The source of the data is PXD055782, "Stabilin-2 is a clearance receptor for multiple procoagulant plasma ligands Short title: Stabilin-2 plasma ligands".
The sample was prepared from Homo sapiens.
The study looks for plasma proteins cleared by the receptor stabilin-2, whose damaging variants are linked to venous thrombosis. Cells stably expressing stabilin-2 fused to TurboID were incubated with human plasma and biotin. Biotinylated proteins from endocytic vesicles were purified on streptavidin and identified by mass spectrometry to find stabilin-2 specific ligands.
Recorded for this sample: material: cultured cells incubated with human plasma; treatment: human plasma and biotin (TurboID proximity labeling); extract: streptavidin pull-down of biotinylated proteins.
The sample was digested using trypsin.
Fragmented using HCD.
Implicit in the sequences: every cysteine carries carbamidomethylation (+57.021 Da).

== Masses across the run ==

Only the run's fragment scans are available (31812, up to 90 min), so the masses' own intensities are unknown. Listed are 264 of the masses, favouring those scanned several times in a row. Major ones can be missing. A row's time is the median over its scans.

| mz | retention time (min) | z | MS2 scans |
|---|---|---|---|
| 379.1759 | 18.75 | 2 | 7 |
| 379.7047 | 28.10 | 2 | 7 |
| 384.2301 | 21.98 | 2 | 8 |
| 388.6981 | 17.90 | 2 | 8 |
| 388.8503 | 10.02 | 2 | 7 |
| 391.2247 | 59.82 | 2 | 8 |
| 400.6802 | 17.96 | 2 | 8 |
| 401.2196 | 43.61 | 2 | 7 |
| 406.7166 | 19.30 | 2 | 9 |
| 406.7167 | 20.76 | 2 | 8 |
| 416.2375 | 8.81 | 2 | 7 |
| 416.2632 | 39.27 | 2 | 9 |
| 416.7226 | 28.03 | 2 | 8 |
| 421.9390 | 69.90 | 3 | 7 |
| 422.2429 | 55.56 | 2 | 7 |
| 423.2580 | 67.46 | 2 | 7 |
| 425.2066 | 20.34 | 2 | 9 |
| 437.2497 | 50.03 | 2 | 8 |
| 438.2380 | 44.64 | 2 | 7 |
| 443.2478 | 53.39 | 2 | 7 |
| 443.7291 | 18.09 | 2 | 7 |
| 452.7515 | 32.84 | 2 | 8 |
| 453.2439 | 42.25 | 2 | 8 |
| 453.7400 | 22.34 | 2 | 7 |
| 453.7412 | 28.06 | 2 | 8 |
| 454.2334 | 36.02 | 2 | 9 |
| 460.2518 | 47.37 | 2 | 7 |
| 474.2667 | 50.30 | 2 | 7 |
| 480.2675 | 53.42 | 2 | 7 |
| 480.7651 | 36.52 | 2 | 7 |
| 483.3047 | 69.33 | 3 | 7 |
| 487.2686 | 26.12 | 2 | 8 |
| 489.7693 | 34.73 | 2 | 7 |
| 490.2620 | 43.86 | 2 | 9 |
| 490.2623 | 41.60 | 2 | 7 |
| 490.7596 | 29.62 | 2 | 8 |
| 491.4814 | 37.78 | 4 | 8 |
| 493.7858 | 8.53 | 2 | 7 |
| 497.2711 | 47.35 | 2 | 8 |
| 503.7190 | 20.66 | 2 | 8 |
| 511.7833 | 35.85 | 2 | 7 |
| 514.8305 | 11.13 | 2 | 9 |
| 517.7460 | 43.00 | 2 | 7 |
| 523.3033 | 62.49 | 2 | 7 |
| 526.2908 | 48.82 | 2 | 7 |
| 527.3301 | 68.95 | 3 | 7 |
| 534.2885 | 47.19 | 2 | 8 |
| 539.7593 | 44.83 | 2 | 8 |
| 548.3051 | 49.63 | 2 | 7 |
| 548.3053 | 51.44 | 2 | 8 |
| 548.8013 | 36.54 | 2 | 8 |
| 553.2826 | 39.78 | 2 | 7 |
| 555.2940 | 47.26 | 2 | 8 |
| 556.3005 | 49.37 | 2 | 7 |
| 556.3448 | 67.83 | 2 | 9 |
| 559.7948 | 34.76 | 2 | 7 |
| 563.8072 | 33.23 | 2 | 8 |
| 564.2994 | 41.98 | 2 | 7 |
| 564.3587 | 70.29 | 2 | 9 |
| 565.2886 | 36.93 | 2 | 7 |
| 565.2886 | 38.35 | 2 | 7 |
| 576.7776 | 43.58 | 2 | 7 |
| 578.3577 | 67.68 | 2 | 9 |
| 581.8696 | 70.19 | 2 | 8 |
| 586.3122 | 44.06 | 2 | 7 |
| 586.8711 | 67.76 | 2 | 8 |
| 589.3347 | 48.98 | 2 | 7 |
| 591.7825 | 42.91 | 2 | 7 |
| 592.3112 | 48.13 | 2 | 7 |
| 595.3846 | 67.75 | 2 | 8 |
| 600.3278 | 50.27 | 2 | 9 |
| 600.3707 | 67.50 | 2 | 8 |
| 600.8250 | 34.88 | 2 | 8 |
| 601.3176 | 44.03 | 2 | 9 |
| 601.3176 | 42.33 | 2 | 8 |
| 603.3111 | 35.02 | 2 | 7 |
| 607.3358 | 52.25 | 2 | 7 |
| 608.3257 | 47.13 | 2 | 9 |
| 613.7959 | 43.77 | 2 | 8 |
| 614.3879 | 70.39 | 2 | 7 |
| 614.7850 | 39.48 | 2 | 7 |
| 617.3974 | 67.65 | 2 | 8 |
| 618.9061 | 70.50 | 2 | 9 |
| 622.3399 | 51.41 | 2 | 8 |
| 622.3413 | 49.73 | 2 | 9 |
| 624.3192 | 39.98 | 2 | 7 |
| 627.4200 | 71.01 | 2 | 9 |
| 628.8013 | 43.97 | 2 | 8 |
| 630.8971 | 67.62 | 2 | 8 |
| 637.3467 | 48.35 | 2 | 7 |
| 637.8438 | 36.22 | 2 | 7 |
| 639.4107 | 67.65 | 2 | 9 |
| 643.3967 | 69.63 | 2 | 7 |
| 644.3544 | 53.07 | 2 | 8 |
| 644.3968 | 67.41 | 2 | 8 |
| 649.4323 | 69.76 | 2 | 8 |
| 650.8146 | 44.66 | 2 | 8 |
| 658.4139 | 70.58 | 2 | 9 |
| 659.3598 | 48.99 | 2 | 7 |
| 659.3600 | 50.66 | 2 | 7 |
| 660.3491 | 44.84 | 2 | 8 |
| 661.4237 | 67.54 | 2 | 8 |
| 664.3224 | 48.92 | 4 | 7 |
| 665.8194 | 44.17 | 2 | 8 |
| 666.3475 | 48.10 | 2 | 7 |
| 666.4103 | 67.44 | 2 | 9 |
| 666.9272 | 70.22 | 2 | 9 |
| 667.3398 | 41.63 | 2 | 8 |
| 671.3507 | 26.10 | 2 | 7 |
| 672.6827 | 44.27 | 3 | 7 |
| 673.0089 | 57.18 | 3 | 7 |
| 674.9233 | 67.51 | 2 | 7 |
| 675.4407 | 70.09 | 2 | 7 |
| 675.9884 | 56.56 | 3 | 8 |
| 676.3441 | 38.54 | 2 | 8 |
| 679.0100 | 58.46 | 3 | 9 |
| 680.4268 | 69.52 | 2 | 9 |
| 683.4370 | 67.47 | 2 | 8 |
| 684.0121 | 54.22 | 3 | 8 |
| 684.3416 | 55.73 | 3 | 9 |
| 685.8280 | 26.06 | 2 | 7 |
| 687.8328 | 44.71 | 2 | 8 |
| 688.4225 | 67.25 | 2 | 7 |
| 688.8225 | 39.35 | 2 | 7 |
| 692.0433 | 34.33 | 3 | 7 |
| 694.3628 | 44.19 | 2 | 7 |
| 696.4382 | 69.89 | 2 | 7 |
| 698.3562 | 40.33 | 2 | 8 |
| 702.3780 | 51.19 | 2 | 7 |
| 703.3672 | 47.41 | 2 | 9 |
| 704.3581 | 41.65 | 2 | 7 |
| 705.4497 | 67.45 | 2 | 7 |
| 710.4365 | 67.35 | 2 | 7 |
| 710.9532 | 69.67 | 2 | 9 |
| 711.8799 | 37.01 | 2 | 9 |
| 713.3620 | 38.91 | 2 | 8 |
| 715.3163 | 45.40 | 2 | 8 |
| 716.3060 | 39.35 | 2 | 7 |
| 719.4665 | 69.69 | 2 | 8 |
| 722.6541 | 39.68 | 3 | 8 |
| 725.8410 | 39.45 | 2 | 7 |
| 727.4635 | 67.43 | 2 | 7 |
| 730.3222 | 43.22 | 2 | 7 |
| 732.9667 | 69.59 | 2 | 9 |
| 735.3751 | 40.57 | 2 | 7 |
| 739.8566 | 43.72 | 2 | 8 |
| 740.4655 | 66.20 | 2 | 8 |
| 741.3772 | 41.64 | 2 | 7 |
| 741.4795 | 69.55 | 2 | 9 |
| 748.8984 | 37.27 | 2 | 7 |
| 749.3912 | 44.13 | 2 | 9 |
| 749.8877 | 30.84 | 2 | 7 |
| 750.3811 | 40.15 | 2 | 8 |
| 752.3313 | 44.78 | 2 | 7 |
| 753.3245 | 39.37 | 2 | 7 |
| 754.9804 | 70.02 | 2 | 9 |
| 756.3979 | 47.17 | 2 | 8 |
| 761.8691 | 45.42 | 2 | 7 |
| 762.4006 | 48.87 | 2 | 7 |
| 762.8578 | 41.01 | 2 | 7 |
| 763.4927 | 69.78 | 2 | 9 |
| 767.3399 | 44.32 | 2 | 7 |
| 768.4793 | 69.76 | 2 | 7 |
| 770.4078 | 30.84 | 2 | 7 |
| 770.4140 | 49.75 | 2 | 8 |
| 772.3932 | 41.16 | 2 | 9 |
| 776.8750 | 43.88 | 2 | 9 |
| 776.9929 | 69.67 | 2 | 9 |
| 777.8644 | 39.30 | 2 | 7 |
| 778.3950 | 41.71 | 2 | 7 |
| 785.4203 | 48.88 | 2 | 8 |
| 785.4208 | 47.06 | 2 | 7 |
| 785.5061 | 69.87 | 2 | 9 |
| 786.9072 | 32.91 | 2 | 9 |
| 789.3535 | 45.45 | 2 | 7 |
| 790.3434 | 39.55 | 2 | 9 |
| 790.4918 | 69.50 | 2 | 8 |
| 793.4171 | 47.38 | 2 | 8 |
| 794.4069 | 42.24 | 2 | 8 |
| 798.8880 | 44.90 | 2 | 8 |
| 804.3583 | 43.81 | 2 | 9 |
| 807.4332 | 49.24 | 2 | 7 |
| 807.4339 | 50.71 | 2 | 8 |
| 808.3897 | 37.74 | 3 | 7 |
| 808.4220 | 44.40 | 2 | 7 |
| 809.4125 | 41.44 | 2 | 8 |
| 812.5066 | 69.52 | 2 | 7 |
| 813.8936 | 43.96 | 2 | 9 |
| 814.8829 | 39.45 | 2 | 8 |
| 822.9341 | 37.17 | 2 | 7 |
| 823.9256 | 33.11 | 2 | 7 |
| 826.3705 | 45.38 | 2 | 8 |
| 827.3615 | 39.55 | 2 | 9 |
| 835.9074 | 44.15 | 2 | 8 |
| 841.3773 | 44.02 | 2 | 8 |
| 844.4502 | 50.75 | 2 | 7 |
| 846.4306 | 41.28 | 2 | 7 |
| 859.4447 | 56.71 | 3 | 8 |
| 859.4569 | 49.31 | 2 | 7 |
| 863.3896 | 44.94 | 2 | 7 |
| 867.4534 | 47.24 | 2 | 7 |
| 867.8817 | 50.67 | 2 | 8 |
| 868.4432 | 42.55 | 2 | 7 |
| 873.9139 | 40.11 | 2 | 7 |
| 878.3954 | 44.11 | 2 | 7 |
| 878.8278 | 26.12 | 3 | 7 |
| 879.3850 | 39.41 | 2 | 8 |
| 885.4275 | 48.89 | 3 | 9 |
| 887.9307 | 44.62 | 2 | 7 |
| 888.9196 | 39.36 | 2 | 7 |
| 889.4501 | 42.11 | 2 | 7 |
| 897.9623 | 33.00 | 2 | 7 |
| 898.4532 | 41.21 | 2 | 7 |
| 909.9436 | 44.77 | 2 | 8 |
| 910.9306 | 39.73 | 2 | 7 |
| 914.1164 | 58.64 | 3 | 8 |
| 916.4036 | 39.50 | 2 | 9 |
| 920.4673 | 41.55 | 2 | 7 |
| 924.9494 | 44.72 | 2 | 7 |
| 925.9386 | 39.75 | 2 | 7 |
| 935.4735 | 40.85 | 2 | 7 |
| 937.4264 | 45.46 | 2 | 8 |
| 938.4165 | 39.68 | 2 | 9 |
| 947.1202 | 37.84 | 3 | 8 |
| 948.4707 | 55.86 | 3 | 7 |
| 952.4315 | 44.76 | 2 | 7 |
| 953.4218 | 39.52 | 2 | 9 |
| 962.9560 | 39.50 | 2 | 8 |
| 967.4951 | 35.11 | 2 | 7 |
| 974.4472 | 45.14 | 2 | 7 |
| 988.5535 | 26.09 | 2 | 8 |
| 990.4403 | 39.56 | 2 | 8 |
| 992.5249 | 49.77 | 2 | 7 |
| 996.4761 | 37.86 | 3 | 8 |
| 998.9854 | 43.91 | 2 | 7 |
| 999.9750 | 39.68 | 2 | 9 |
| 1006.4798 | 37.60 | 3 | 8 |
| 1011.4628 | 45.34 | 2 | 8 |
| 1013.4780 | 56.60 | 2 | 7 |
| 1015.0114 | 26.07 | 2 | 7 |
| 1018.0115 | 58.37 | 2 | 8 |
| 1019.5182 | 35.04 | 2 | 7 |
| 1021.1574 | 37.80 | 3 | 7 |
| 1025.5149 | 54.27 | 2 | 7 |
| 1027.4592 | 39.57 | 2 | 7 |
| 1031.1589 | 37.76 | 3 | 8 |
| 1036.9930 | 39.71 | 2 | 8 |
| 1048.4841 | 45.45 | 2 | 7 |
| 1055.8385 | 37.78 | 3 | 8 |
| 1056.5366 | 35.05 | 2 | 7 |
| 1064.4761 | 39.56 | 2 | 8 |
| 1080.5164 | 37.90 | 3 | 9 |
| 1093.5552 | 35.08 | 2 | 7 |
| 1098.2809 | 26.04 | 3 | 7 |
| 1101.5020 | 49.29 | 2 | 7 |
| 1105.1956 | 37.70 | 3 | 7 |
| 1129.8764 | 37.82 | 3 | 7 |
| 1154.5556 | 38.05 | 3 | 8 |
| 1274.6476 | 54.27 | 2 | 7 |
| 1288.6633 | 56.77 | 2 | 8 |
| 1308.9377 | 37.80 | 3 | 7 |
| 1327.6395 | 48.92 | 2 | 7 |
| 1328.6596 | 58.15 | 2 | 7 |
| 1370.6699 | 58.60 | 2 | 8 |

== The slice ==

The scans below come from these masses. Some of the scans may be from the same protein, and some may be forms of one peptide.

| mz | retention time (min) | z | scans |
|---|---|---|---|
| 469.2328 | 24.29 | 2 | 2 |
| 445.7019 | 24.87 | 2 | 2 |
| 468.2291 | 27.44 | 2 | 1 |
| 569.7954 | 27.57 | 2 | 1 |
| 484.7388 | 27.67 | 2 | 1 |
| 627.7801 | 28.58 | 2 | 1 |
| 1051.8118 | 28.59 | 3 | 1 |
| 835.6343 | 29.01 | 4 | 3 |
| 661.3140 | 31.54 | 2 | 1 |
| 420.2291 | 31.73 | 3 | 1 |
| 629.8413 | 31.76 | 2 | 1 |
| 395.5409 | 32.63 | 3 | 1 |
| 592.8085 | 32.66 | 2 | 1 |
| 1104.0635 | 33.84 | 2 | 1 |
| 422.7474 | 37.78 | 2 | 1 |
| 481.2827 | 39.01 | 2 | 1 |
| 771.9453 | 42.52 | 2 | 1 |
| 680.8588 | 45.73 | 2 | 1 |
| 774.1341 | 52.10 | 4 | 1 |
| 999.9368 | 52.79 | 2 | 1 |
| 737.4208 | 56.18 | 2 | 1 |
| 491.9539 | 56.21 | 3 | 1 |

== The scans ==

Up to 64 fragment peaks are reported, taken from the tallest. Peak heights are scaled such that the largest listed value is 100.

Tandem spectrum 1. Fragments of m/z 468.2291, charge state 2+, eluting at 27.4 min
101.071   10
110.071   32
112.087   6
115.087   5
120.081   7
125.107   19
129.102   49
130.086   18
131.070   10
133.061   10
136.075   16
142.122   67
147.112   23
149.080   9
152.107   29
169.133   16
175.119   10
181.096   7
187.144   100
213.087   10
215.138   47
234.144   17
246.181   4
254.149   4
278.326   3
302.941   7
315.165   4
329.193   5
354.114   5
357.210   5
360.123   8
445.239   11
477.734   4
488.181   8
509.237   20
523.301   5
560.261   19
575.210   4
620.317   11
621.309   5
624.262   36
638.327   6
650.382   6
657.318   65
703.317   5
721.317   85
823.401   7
Interpreted peaks: 147.112 y1 +K, 234.144 y2 +S, 509.237 y4 +M(+15.99)Q, 624.262 y5 +D, 721.317 y6 +P, 215.138 b2 +LT, 129.102 y1-H2O, 130.086 y1-NH3, 445.239 y4-CH4SO, 657.318 y6-CH4SO, 187.144 a2, 213.087 internal-PD, 360.123 internal-PDM(+15.99), 488.181 internal-PDM(+15.99)Q, 575.210 internal-PDM(+15.99)QS, 101.071 immonium Q
Candidate sequences: {"LTPDM(+15.99)QSK": "very strong, 99%"}
Source protein: VIP36-like protein (LMAN2L, Q9H0V9)

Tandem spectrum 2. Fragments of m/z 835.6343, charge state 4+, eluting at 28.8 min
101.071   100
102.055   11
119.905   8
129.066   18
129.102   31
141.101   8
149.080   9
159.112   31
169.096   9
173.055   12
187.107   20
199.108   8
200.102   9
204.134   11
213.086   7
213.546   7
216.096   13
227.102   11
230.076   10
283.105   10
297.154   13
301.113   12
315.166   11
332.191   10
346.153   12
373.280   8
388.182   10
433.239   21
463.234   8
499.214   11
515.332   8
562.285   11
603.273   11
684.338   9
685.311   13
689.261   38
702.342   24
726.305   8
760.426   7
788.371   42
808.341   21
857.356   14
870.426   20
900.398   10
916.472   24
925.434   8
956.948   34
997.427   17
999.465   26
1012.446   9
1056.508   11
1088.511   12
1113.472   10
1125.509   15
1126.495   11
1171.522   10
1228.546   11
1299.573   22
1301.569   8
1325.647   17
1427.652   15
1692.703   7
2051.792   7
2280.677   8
Interpreted peaks: 204.134 y2 +GK, 332.191 y3 +Q, 433.239 y4 +T, 562.285 y5 +E, 788.371 y7 +PE, 916.472 y8 +K, 1088.511 y10 +GD, 956.948 y17++, 187.107 b2 +VS, 315.166 b3 +Q, 702.342 b7, 870.426 b9 +PA, 999.465 b10 +E, 1056.508 b11 +G, 1171.522 b12 +D, 1228.546 b13 +G, 1299.573 b14 +A, 1427.652 b15 +Q, 1126.495 b22++, 129.102 y1-H2O, 1012.446 y18-NH3++, 169.096 b2-H2O, 297.154 b3-H2O, 684.338 b7-H2O, 685.311 b7-NH3, 159.112 a2, 129.066 internal-GA, 173.055 internal-GD, 199.108 internal-TP, 200.102 internal-AQ, 213.086 internal-DP, 216.096 internal-SQ, 227.102 internal-PE, 230.076 internal-GDG, 301.113 internal-GDGA, 388.182 internal-GSKD, 101.071 immonium Q, 102.055 immonium E
Candidate sequences: {"VSQGSKDPAEGDGAQPEETPRDGDKPEETQGK": "very strong, 99%"}
Source protein: Neutral alpha-glucosidase AB (GANAB, Q14697)

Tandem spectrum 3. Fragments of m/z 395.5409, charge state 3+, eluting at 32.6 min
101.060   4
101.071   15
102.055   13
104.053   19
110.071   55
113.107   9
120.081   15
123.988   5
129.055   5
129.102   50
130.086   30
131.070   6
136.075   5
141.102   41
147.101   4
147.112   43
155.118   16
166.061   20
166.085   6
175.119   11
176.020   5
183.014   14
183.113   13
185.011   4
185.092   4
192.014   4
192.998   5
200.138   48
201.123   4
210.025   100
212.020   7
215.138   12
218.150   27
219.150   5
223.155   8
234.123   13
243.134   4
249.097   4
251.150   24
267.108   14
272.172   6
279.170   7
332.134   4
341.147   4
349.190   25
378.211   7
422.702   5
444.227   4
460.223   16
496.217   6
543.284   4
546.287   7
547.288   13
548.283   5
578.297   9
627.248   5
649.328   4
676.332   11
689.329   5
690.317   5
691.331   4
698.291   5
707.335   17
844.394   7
Interpreted peaks: 147.112 y1 +K, 218.150 y2 +A, 349.190 y3 +M, 578.297 y5 +TQ, 707.335 y6 +E, 844.394 y7 +H, 422.702 y7++, 129.102 y1-H2O, 130.086 y1-NH3, 201.123 y2-NH3, 460.223 y4-NH3, 689.329 y6-H2O, 690.317 y6-NH3, 200.138 a2, 496.217 internal-HETQ, 101.071 immonium Q, 102.055 immonium E, 104.053 immonium M, 110.071 immonium H
Candidate sequences: {"NIIHETQMAK": "very strong, 99%"}
Source protein: Tetratricopeptide repeat protein 17 (TTC17, Q96AE7)

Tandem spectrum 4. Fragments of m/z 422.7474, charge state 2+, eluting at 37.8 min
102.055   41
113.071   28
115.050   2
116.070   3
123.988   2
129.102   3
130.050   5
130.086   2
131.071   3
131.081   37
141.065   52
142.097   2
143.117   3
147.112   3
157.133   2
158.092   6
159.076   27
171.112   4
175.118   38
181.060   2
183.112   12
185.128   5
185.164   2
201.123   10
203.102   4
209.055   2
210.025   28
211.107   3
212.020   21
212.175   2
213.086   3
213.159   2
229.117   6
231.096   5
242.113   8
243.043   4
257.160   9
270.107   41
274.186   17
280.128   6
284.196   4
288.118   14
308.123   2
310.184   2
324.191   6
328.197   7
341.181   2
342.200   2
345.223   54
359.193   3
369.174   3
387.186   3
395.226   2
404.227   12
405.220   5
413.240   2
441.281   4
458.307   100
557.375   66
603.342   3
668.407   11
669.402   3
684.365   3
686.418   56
Interpreted peaks: 175.118 y1 +R, 274.186 y2 +V, 345.223 y3 +A, 458.307 y4 +L, 557.375 y5 +V, 686.418 y6 +E, 159.076 b2 +GT, 288.118 b3 +E, 387.186 b4 +V, 158.092 y1-NH3, 257.160 y2-NH3, 328.197 y3-NH3, 441.281 y4-NH3, 668.407 y6-H2O, 141.065 b2-H2O, 270.107 b3-H2O, 369.174 b4-H2O, 131.081 a2, 359.193 a4, 143.117 internal-AV-CO, 157.133 internal-LA-CO, 171.112 internal-AV, 185.128 internal-LA, 185.164 internal-VL-CO, 201.123 internal-EV-CO, 203.102 internal-TE-CO, 211.107 internal-EV-H2O, 213.086 internal-TE-H2O, 213.159 internal-VL, 229.117 internal-EV, 231.096 internal-TE, 284.196 internal-VLA, 324.191 internal-EVL-H2O, 342.200 internal-EVL, 413.240 internal-EVLA, 102.055 immonium E
Candidate sequences: {"GTEVLAVR": "very strong, 99%"}
Source protein: Nucleotide exchange factor SIL1 (SIL1, Q9H173)

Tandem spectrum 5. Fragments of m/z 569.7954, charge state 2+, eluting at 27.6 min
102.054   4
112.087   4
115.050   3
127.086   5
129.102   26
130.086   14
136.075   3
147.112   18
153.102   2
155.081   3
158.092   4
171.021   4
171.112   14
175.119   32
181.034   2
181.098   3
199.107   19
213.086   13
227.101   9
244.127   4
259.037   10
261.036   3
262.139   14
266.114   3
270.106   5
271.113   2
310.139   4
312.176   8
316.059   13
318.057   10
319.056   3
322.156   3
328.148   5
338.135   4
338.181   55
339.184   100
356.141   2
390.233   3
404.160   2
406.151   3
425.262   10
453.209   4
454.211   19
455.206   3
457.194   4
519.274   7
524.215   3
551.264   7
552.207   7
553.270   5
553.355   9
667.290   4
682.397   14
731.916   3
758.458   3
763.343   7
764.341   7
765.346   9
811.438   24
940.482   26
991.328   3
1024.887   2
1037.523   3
Interpreted peaks: 175.119 y1 +R, 312.176 y2 +H, 425.262 y3 +L, 553.355 y4 +K, 682.397 y5 +E, 811.438 y6 +E, 940.482 y7 +E, 1037.523 y8 +P, 519.274 y8++, 199.107 b2 +TP, 328.148 b3 +E, 457.194 b4 +E, 158.092 y1-NH3, 181.098 b2-H2O, 310.139 b3-H2O, 171.112 a2, 338.135 internal-PEE-H2O, 356.141 internal-PEE, 102.054 immonium E, 112.087 immonium R-NH3
Candidate sequences: {"TPEEEKLHR": "very strong, 99%"}
Source protein: VIP36-like protein (LMAN2L, Q9H0V9)

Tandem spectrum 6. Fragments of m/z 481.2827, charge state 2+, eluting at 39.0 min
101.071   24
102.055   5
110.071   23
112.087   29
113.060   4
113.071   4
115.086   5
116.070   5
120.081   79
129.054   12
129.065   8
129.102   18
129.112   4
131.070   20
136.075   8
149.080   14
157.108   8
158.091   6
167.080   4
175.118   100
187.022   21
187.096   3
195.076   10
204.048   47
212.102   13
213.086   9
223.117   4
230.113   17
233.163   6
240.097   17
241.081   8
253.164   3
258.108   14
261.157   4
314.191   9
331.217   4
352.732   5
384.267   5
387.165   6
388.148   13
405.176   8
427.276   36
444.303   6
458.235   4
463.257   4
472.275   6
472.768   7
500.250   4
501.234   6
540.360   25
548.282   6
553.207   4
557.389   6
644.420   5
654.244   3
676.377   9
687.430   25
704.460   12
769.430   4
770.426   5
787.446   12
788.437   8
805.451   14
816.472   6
Interpreted peaks: 175.118 y1 +R, 331.217 y2 +R, 444.303 y3 +L, 557.389 y4 +L, 704.460 y5 +F, 352.732 y5++, 258.108 b2 +QE, 405.176 b3 +F, 787.446 b6 +LLR, 157.108 y1-H2O, 158.091 y1-NH3, 314.191 y2-NH3, 427.276 y3-NH3, 540.360 y4-NH3, 687.430 y5-NH3, 816.472 y6-NH3, 240.097 b2-H2O, 241.081 b2-NH3, 387.165 b3-H2O, 388.148 b3-NH3, 500.250 b4-H2O, 501.234 b4-NH3, 769.430 b6-H2O, 770.426 b6-NH3, 101.071 a1, 230.113 a2, 472.275 prec-H2O++, 472.768 prec-NH3++, 233.163 internal-FL-CO, 261.157 internal-FL, 102.055 immonium E, 112.087 immonium R-NH3, 120.081 immonium F, 129.112 immonium R
Candidate sequences: {"QEFLLRR": "very strong, 99%"}
Source protein: Neutral alpha-glucosidase AB (GANAB, Q14697)

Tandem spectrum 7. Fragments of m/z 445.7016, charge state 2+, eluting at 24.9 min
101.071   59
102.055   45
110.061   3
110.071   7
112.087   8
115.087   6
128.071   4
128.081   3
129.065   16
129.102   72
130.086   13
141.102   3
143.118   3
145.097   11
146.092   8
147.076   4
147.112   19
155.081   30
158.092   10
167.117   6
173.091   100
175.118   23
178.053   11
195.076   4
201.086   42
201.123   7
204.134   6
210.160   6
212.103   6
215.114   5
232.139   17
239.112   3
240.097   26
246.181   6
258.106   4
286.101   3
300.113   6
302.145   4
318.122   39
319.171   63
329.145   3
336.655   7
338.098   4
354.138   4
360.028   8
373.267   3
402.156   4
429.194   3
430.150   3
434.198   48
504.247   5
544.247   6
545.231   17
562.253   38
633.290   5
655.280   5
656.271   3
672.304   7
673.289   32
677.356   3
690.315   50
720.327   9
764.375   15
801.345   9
Interpreted peaks: 175.118 y1 +R, 232.139 y2 +G, 319.171 y3 +S, 434.198 y4 +D, 562.253 y5 +Q, 690.315 y6 +Q, 201.086 b2 +AE, 329.145 b3 +Q, 158.092 y1-NH3, 215.114 y2-NH3, 302.145 y3-NH3, 544.247 y5-H2O, 545.231 y5-NH3, 672.304 y6-H2O, 673.289 y6-NH3, 336.655 y6-H2O++, 801.345 y7-H2O, 173.091 a2, 240.097 internal-EQ-H2O, 258.106 internal-EQ, 101.071 immonium Q, 102.055 immonium E, 112.087 immonium R-NH3
Candidate sequences: {"AEQQDSGR": "very strong, 99%"}
Source protein: Cell cycle and apoptosis regulator protein 2 (CCAR2, Q8N163)

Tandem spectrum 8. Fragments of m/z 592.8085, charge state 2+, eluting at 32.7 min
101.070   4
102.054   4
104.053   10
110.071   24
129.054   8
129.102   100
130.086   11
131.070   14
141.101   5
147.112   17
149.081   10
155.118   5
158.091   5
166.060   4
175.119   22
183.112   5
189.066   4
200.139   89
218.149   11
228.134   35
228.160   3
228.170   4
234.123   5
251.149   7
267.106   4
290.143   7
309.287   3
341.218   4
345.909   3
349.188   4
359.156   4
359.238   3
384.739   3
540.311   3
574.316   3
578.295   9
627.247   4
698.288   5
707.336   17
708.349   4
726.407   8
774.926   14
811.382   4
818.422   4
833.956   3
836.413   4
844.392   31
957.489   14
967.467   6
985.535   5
The same neutral mass as scan 3, at another charge and at about the same time. Shared peaks include that scan's y1, y2, y3, y5, y6 and y7.
Interpreted peaks: 147.112 y1 +K, 218.149 y2 +A, 349.188 y3 +M, 578.295 y5 +TQ, 707.336 y6 +E, 844.392 y7 +H, 957.489 y8 +I, 228.134 b2 +NI, 341.218 b3 +I, 836.413 b7, 967.467 b8 +M, 129.102 y1-H2O, 130.086 y1-NH3, 818.422 b7-H2O, 200.139 a2, 251.149 internal-IH, 267.106 internal-HE, 359.156 internal-ETQ, 101.070 immonium Q, 102.054 immonium E, 104.053 immonium M, 110.071 immonium H
Candidate sequences: {"NIIHETQMAK": "very strong, 99%"}
Source protein: Tetratricopeptide repeat protein 17 (TTC17, Q96AE7)

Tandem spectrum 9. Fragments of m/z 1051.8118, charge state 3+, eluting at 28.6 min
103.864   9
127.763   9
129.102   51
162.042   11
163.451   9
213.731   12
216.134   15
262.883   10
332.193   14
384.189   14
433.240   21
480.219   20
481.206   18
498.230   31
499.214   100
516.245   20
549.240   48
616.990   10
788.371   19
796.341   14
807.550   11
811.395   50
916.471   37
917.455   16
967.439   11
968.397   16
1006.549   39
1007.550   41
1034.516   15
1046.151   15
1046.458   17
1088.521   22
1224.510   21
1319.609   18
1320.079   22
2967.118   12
Compared with scan 2, this peptide measures about 186.09 Da lighter. Recurring here: scan 2's y3, y4, y7, y8 and y10. Moved by the same mass: that scan's b7 to 516.245 (b5 here).
Interpreted peaks: 332.193 y3 +QGK, 433.240 y4 +T, 788.371 y7 +PEE, 916.471 y8 +K, 1088.521 y10 +GD, 1319.609 y25++, 516.245 b5, 129.102 y1-H2O, 384.189 b4-NH3, 498.230 b5-H2O, 499.214 b5-NH3, 796.341 b8-NH3, 968.397 b10-NH3, 1224.510 b13-NH3, 967.439 b19-NH3++, 216.134 internal-SK
Candidate sequences: {"QGSKDPAEGDGAQPEETPRDGDKPEETQGK": "weak, 60%"}
Source protein: Neutral alpha-glucosidase AB (GANAB, Q14697), if the peptide is right

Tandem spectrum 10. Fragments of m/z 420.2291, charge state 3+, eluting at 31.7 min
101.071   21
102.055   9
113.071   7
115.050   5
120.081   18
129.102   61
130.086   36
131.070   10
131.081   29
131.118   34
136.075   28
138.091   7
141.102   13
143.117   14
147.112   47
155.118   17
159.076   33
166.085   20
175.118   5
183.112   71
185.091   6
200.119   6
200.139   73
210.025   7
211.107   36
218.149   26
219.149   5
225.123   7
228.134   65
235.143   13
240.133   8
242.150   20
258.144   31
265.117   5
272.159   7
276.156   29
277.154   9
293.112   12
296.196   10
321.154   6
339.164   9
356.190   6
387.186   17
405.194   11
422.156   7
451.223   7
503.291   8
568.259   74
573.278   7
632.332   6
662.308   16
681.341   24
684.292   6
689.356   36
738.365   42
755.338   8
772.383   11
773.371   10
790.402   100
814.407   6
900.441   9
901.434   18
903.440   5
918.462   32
Interpreted peaks: 147.112 y1 +K, 218.149 y2 +A, 503.291 y4 +RE, 632.332 y5 +E, 689.356 y6 +G, 790.402 y7 +T, 918.462 y8 +Q, 228.134 b2 +LN, 129.102 y1-H2O, 130.086 y1-NH3, 773.371 y7-NH3, 901.434 y8-NH3, 451.223 y8-NH3++, 211.107 b2-NH3, 200.139 a2, 242.150 internal-LQ, 356.190 internal-NLQ, 101.071 immonium Q, 102.055 immonium E
Candidate sequences: {"LNLQTGEREAK": "very strong, 99%"}
Source protein: Nucleotide exchange factor SIL1 (SIL1, Q9H173)
Probably co-isolated: TGIYEEK (2+), giving 159.076 b2, 272.159 b3, 276.156 y2, 405.194 y3, 568.259 y4, 681.341 y5, 738.365 y6

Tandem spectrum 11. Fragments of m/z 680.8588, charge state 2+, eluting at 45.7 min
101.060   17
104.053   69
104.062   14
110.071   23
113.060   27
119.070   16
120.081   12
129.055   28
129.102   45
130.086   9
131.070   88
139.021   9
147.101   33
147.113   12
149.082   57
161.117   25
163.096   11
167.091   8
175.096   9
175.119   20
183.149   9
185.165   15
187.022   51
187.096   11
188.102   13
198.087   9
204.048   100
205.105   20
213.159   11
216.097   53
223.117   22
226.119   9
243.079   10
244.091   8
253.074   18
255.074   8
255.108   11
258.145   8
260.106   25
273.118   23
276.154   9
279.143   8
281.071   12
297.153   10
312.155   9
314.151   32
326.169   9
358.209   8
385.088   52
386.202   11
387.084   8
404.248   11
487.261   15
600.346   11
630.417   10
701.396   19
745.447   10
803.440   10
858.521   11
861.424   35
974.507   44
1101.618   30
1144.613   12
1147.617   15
Interpreted peaks: 147.113 y1 +K, 276.154 y2 +E, 404.248 y3 +K, 630.417 y5 +IL, 745.447 y6 +D, 858.521 y7 +L, 1101.618 y9 +NE, 260.106 b2 +MQ, 129.102 y1-H2O, 130.086 y1-NH3, 258.145 y2-H2O, 243.079 b2-NH3, 104.053 immonium M
Candidate sequences: {"MQNELDILKEK": "strong, 95%"}
Source protein: Isoform 4 of Inhibitor of nuclear factor kappa-B kinase-interacting protein (IKBIP, Q70UQ0-4)
Probably co-isolated: NTGIICTIGPASR (2+), giving 175.119 y1, 216.097 b2, 273.118 b3, 386.202 b4, 487.261 y5, 600.346 y6, 701.396 y7, 861.424 y8, 974.507 y9, 1144.613 y11

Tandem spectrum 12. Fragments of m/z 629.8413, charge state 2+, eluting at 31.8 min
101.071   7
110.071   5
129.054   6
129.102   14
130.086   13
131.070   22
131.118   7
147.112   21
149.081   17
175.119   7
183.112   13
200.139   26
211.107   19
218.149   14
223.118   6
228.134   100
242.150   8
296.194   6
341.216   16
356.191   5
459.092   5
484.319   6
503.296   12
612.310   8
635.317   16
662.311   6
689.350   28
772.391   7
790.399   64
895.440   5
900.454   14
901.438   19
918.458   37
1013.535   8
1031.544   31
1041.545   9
The same neutral mass as scan 10, at another charge and at about the same time. The peaks in common include that scan's b2, y1, y2, y4, y6, y7 and y8.
Interpreted peaks: 147.112 y1 +K, 218.149 y2 +A, 503.296 y4 +RE, 689.350 y6 +GE, 790.399 y7 +T, 918.458 y8 +Q, 1031.544 y9 +L, 228.134 b2 +LN, 341.216 b3 +L, 129.102 y1-H2O, 130.086 y1-NH3, 772.391 y7-H2O, 900.454 y8-H2O, 901.438 y8-NH3, 1013.535 y9-H2O, 211.107 b2-NH3, 200.139 a2, 242.150 internal-LQ, 356.191 internal-NLQ, 101.071 immonium Q
Candidate sequences: {"LNLQTGEREAK": "very strong, 99%"}
Source protein: Nucleotide exchange factor SIL1 (SIL1, Q9H173)

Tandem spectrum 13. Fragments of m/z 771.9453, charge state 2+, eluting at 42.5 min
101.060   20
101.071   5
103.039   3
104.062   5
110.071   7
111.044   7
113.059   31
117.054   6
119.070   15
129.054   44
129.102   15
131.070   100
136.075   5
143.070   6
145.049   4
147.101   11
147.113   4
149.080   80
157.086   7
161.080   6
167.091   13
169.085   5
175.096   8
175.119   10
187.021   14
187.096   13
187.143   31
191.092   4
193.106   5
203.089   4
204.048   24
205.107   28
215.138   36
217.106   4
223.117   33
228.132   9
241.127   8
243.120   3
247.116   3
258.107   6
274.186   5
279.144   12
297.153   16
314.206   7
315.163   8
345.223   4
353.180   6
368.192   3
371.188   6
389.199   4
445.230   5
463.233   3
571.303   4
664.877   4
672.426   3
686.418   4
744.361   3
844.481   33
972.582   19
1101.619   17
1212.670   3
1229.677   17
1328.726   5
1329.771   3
Against scan 4, this peptide measures about 698.40 Da heavier. Recurring here: that scan's y1, y2, y3 and y6.
Interpreted peaks: 175.119 y1 +R, 274.186 y2 +V, 345.223 y3 +A, 686.418 y6 +EVL, 844.481 y8 +GT, 972.582 y9 +K, 1101.619 y10 +E, 1229.677 y11 +Q, 664.877 y12++ +V, 215.138 b2 +TL, 314.206 b3 +V, 571.303 b5 +QE, 187.143 a2, 297.153 internal-EKG-H2O, 315.163 internal-EKG, 101.071 immonium Q
Candidate sequences: {"TLVQEKGTEVLAVR": "very strong, 99%"}
Source protein: Nucleotide exchange factor SIL1 (SIL1, Q9H173)

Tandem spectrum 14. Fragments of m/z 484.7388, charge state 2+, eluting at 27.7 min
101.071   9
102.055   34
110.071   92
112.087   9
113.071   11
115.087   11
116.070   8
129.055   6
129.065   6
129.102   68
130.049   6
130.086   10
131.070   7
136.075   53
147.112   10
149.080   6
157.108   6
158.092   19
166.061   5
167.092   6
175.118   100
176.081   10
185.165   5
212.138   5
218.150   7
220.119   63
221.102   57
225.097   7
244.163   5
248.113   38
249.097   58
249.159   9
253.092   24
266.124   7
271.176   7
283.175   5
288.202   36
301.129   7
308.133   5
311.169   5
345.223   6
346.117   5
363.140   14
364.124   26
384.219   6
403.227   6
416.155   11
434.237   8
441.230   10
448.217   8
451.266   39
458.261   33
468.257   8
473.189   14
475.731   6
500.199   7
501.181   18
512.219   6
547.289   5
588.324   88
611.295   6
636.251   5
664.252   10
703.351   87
Interpreted peaks: 175.118 y1 +R, 288.202 y2 +L, 451.266 y3 +Y, 588.324 y4 +H, 703.351 y5 +D, 266.124 b2 +QH, 157.108 y1-H2O, 158.092 y1-NH3, 271.176 y2-NH3, 434.237 y3-NH3, 248.113 b2-H2O, 249.097 b2-NH3, 363.140 b3-H2O, 364.124 b3-NH3, 500.199 b4-H2O, 501.181 b4-NH3, 664.252 b5-NH3, 101.071 a1, 475.731 prec-H2O++, 225.097 internal-HD-CO, 253.092 internal-HD, 301.129 internal-HY, 416.155 internal-DHY, 110.071 immonium H, 112.087 immonium R-NH3, 136.075 immonium Y
Candidate sequences: {"QHDHYLR": "very strong, 99%"}
Source protein: Tetratricopeptide repeat protein 17 (TTC17, Q96AE7)

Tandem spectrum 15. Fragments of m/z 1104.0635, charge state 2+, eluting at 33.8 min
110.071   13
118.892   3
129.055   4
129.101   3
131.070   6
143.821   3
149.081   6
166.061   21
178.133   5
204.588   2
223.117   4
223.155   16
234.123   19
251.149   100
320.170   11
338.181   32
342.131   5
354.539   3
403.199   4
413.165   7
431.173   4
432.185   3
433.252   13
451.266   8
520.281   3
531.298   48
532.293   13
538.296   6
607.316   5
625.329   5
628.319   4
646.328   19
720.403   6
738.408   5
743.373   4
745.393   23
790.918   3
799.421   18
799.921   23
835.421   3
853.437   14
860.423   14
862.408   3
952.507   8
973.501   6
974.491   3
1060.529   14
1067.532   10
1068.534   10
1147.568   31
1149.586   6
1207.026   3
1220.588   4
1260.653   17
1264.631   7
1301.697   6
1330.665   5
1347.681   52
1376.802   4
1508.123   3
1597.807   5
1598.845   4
Interpreted peaks: 251.149 b2 +LH, 451.266 b4 +LS, 538.296 b5 +S, 1330.665 b11, 433.252 b4-H2O, 520.281 b5-H2O, 1149.586 b10-H2O, 223.155 a2, 320.170 internal-HLS-H2O, 338.181 internal-HLS, 110.071 immonium H
Candidate sequences: {"LHLSSPDNFRYLNRGCTR isolated at M+1": "weak, 60%"}
Source protein: Unconventional myosin-VI (MYO6, Q9UM54), if the peptide is right

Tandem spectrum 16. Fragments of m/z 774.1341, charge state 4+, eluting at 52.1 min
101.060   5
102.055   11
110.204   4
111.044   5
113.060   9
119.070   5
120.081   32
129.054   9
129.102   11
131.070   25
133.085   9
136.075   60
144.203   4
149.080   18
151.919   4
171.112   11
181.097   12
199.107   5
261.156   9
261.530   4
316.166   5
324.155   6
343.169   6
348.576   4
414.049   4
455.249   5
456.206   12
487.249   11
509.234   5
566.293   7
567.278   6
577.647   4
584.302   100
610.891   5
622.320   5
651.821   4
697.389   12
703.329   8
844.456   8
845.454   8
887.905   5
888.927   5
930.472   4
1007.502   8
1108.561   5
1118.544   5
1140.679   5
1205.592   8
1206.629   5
Interpreted peaks: 261.156 y2 +NK, 487.249 y4 +PE, 584.302 y5 +P, 697.389 y6 +L, 844.456 y7 +F, 1007.502 y8 +Y, 1108.561 y9 +T, 343.169 b3 +RAD, 887.905 b16++, 129.102 y1-H2O, 566.293 y5-H2O, 567.278 y5-NH3, 171.112 internal-PT-CO, 181.097 internal-PT-H2O, 199.107 internal-PT, 324.155 internal-PPE, 509.234 internal-PTYF, 622.320 internal-PTYFL, 102.055 immonium E, 120.081 immonium F, 136.075 immonium Y, 845.454 y7 M+1
Candidate sequences: {"RADCTESYPRVPVGGELPTYFLPPENK isolated at M+1": "strong, 90%"}
Source protein: Tetratricopeptide repeat protein 17 (TTC17, Q96AE7)

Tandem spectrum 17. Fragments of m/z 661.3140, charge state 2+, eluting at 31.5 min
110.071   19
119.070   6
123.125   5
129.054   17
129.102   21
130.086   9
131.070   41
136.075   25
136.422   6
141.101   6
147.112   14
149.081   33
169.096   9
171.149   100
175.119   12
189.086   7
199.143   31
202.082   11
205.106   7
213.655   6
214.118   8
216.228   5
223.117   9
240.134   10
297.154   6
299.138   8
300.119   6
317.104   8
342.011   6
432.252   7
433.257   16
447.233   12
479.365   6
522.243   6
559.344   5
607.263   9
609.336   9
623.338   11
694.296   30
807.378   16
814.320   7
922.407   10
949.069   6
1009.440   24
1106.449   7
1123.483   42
Interpreted peaks: 147.112 y1 +K, 447.233 y3 +HY, 607.263 y4 +C, 694.296 y5 +S, 807.378 y6 +I, 922.407 y7 +D, 1009.440 y8 +S, 1123.483 y9 +N, 199.143 b2 +VV, 129.102 y1-H2O, 130.086 y1-NH3, 1106.449 y9-NH3, 171.149 a2, 202.082 internal-NS, 214.118 internal-VN, 110.071 immonium H, 136.075 immonium Y
Candidate sequences: {"VVNSDISCHYK": "very strong, 99%"}
Source protein: Peptidyl-glycine alpha-amidating monooxygenase (PAM, P19021)

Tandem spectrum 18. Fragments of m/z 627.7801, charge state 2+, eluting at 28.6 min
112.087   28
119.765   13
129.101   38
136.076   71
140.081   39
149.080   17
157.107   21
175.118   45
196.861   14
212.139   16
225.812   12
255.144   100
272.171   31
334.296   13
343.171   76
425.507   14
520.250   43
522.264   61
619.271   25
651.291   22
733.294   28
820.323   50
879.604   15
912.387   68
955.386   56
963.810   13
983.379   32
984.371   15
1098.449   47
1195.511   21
Interpreted peaks: 175.118 y1 +R, 272.171 y2 +P, 522.264 y4 +SY, 912.387 y7 +CTE, 1098.449 y9 +AD, 343.171 b3 +RAD, 733.294 b6 +CTE, 820.323 b7 +S, 983.379 b8 +Y, 157.107 y1-H2O, 255.144 y2-NH3, 955.386 a8, 619.271 prec-NH3++, 112.087 immonium R-NH3, 136.076 immonium Y
Candidate sequences: {"RADCTESYPR": "very strong, 99%"}
Source protein: Tetratricopeptide repeat protein 17 (TTC17, Q96AE7)

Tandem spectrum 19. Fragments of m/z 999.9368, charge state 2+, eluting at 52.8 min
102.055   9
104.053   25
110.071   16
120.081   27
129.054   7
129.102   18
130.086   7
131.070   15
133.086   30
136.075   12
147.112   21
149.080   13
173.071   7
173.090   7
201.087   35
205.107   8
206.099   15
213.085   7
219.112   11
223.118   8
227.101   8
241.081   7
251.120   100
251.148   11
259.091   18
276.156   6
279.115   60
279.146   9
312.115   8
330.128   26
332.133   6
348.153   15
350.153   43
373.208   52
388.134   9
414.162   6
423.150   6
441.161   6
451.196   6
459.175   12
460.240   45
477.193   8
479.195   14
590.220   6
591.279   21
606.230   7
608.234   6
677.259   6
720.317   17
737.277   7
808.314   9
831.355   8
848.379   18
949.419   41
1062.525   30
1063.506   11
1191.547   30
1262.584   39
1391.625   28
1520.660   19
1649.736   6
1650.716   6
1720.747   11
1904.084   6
Interpreted peaks: 147.112 y1 +K, 276.156 y2 +E, 373.208 y3 +P, 460.240 y4 +S, 591.279 y5 +M, 720.317 y6 +E, 848.379 y7 +Q, 949.419 y8 +T, 1062.525 y9 +L, 1191.547 y10 +E, 1262.584 y11 +A, 1391.625 y12 +E, 1520.660 y13 +E, 1649.736 y14 +E, 1720.747 y15 +A, 279.115 b2 +MF, 350.153 b3 +A, 479.195 b4 +E, 608.234 b5 +E, 737.277 b6 +E, 808.314 b7 +A, 129.102 y1-H2O, 130.086 y1-NH3, 831.355 y7-NH3, 590.220 b5-H2O, 251.120 a2, 451.196 a4, 173.090 internal-AE-CO, 201.087 internal-AE, 219.112 internal-FA, 227.101 internal-PE, 241.081 internal-EE-H2O, 259.091 internal-EE, 312.115 internal-AEE-H2O, 330.128 internal-AEE, 348.153 internal-FAE, 388.134 internal-EEE, 477.193 internal-FAEE, 102.055 immonium E, 104.053 immonium M, 120.081 immonium F
Candidate sequences: {"MFAEEEAELTQEMSPEK": "very strong, 99%"}
Source protein: Nucleotide exchange factor SIL1 (SIL1, Q9H173)

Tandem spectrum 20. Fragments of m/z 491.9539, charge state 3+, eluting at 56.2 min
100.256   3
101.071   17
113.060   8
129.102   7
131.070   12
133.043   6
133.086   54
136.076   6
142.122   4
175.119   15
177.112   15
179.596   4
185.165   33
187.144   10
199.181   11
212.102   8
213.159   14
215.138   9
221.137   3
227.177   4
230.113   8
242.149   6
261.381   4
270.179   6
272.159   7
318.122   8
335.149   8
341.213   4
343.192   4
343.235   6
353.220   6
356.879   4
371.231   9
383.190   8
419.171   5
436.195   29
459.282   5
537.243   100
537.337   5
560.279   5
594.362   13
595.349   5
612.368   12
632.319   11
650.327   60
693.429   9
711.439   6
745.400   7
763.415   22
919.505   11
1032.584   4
Interpreted peaks: 175.119 y1 +R, 335.149 y2 +C, 436.195 y3 +T, 537.243 y4 +T, 650.327 y5 +L, 763.415 y6 +L, 919.505 y8 +GV, 1032.584 y9 +L, 213.159 b2 +VL, 612.368 b6, 711.439 b7 +V, 318.122 y2-NH3, 419.171 y3-NH3, 632.319 y5-H2O, 745.400 y6-H2O, 537.337 b5-H2O, 594.362 b6-H2O, 595.349 b6-NH3, 693.429 b7-H2O, 185.165 a2, 187.144 internal-TL-CO, 199.181 internal-LL-CO, 212.102 internal-QT-H2O, 215.138 internal-TL, 227.177 internal-LL, 230.113 internal-QT, 242.149 internal-LQ, 270.179 internal-LGV, 272.159 internal-TLG, 371.231 internal-TLGV, 101.071 immonium Q, 133.043 immonium C(cam)
Candidate sequences: {"VLQTLGVLLTTCR": "very strong, 99%"}
Source protein: Nucleotide exchange factor SIL1 (SIL1, Q9H173)

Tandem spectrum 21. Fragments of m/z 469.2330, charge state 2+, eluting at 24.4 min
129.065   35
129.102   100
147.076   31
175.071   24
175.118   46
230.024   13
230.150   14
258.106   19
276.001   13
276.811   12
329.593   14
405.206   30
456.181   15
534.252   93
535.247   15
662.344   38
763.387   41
Interpreted peaks: 175.118 y1 +R, 405.206 y3 +TE, 534.252 y4 +E, 662.344 y5 +K, 763.387 y6 +T, 175.071 b2 +SS, 258.106 b3-H2O, 147.076 a2, 230.150 internal-TK
Candidate sequences: {"SSTKETER": "very strong, 99%"}
Source protein: Nucleotide exchange factor SIL1 (SIL1, Q9H173)

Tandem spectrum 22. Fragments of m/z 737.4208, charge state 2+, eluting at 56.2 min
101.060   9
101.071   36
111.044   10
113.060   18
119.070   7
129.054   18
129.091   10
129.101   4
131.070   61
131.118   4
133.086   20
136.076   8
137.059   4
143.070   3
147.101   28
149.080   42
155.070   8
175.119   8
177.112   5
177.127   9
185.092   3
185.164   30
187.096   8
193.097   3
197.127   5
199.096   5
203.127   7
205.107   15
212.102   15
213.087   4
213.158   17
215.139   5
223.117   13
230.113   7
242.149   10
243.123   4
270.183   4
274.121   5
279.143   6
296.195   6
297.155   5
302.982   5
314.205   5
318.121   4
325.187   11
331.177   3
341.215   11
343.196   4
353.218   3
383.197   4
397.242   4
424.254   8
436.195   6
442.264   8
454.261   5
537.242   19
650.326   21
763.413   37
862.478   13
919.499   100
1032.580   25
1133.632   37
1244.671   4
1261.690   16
The same neutral mass as scan 20, at another charge and at about the same time. Shared peaks include scan 20's b2, y1, y3, y4, y5, y6, y8 and y9.
Interpreted peaks: 175.119 y1 +R, 436.195 y3 +TC, 537.242 y4 +T, 650.326 y5 +L, 763.413 y6 +L, 862.478 y7 +V, 919.499 y8 +G, 1032.580 y9 +L, 1133.632 y10 +T, 1261.690 y11 +Q, 213.158 b2 +VL, 341.215 b3 +Q, 442.264 b4 +T, 318.121 y2-NH3, 1244.671 y11-NH3, 424.254 b4-H2O, 185.164 a2, 197.127 internal-TL-H2O, 212.102 internal-QT-H2O, 215.139 internal-TL, 230.113 internal-QT, 242.149 internal-LQ, 270.183 internal-LGV, 325.187 internal-LQT-H2O, 343.196 internal-LQT, 101.071 immonium Q
Candidate sequences: {"VLQTLGVLLTTCR": "strong, 90%"}
Source protein: Nucleotide exchange factor SIL1 (SIL1, Q9H173)

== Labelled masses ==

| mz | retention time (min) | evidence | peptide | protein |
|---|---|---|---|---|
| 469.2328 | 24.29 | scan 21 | SSTKETER | SIL1 |
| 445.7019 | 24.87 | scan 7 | AEQQDSGR | CCAR2 |
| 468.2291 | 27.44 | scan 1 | LTPDM(+15.99)QSK | LMAN2L |
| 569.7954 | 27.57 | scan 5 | TPEEEKLHR | LMAN2L |
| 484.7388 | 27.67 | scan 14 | QHDHYLR | TTC17 |
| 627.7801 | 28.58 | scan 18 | RADCTESYPR | TTC17 |
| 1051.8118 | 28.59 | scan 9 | QGSKDPAEGDGAQPEETPRDGDKPEETQGK (uncertain) | GANAB, if the peptide is right |
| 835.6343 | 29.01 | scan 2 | VSQGSKDPAEGDGAQPEETPRDGDKPEETQGK | GANAB |
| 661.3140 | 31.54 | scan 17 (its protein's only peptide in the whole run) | VVNSDISCHYK | PAM (rests on one peptide) |
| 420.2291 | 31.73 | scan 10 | LNLQTGEREAK | SIL1 |
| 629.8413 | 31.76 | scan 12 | LNLQTGEREAK | SIL1 |
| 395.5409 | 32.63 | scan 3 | NIIHETQMAK | TTC17 |
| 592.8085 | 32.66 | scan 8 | NIIHETQMAK | TTC17 |
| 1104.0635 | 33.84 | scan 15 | LHLSSPDNFRYLNRGCTR isolated at M+1 (uncertain) | MYO6, if the peptide is right |
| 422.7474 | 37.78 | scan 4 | GTEVLAVR | SIL1 |
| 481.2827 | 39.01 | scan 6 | QEFLLRR | GANAB |
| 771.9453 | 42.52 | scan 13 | TLVQEKGTEVLAVR | SIL1 |
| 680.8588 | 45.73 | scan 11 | MQNELDILKEK | IKBIP |
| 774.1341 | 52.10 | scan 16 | RADCTESYPRVPVGGELPTYFLPPENK isolated at M+1 | TTC17 |
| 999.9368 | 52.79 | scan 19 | MFAEEEAELTQEMSPEK | SIL1 |
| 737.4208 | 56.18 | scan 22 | VLQTLGVLLTTCR | SIL1 |
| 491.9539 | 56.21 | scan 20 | VLQTLGVLLTTCR | SIL1 |

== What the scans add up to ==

- Scans 1 and 5: 2 peptides of VIP36-like protein (LMAN2L, Q9H0V9). These scans cover residues 87-94 and 279-287 of its 348 residues.
- Scans 2 and 6: 2 peptides of Neutral alpha-glucosidase AB (GANAB, Q14697). These scans cover residues 186-217 and 858-864 of its 944 residues. Scan 9 may belong here too.
- Scans 3, 8, 14, 16 and 18: 4 peptides of Tetratricopeptide repeat protein 17 (TTC17, Q96AE7). These scans cover residues 368-374, 393-402 and 503-529 of its 1141 residues.
- Scans 4, 10, 12, 13, 19, 20, 21 and 22: 6 peptides of Nucleotide exchange factor SIL1 (SIL1, Q9H173). These scans cover residues 46-53, 93-103, 318-331, 344-360 and 397-409 of its 461 residues.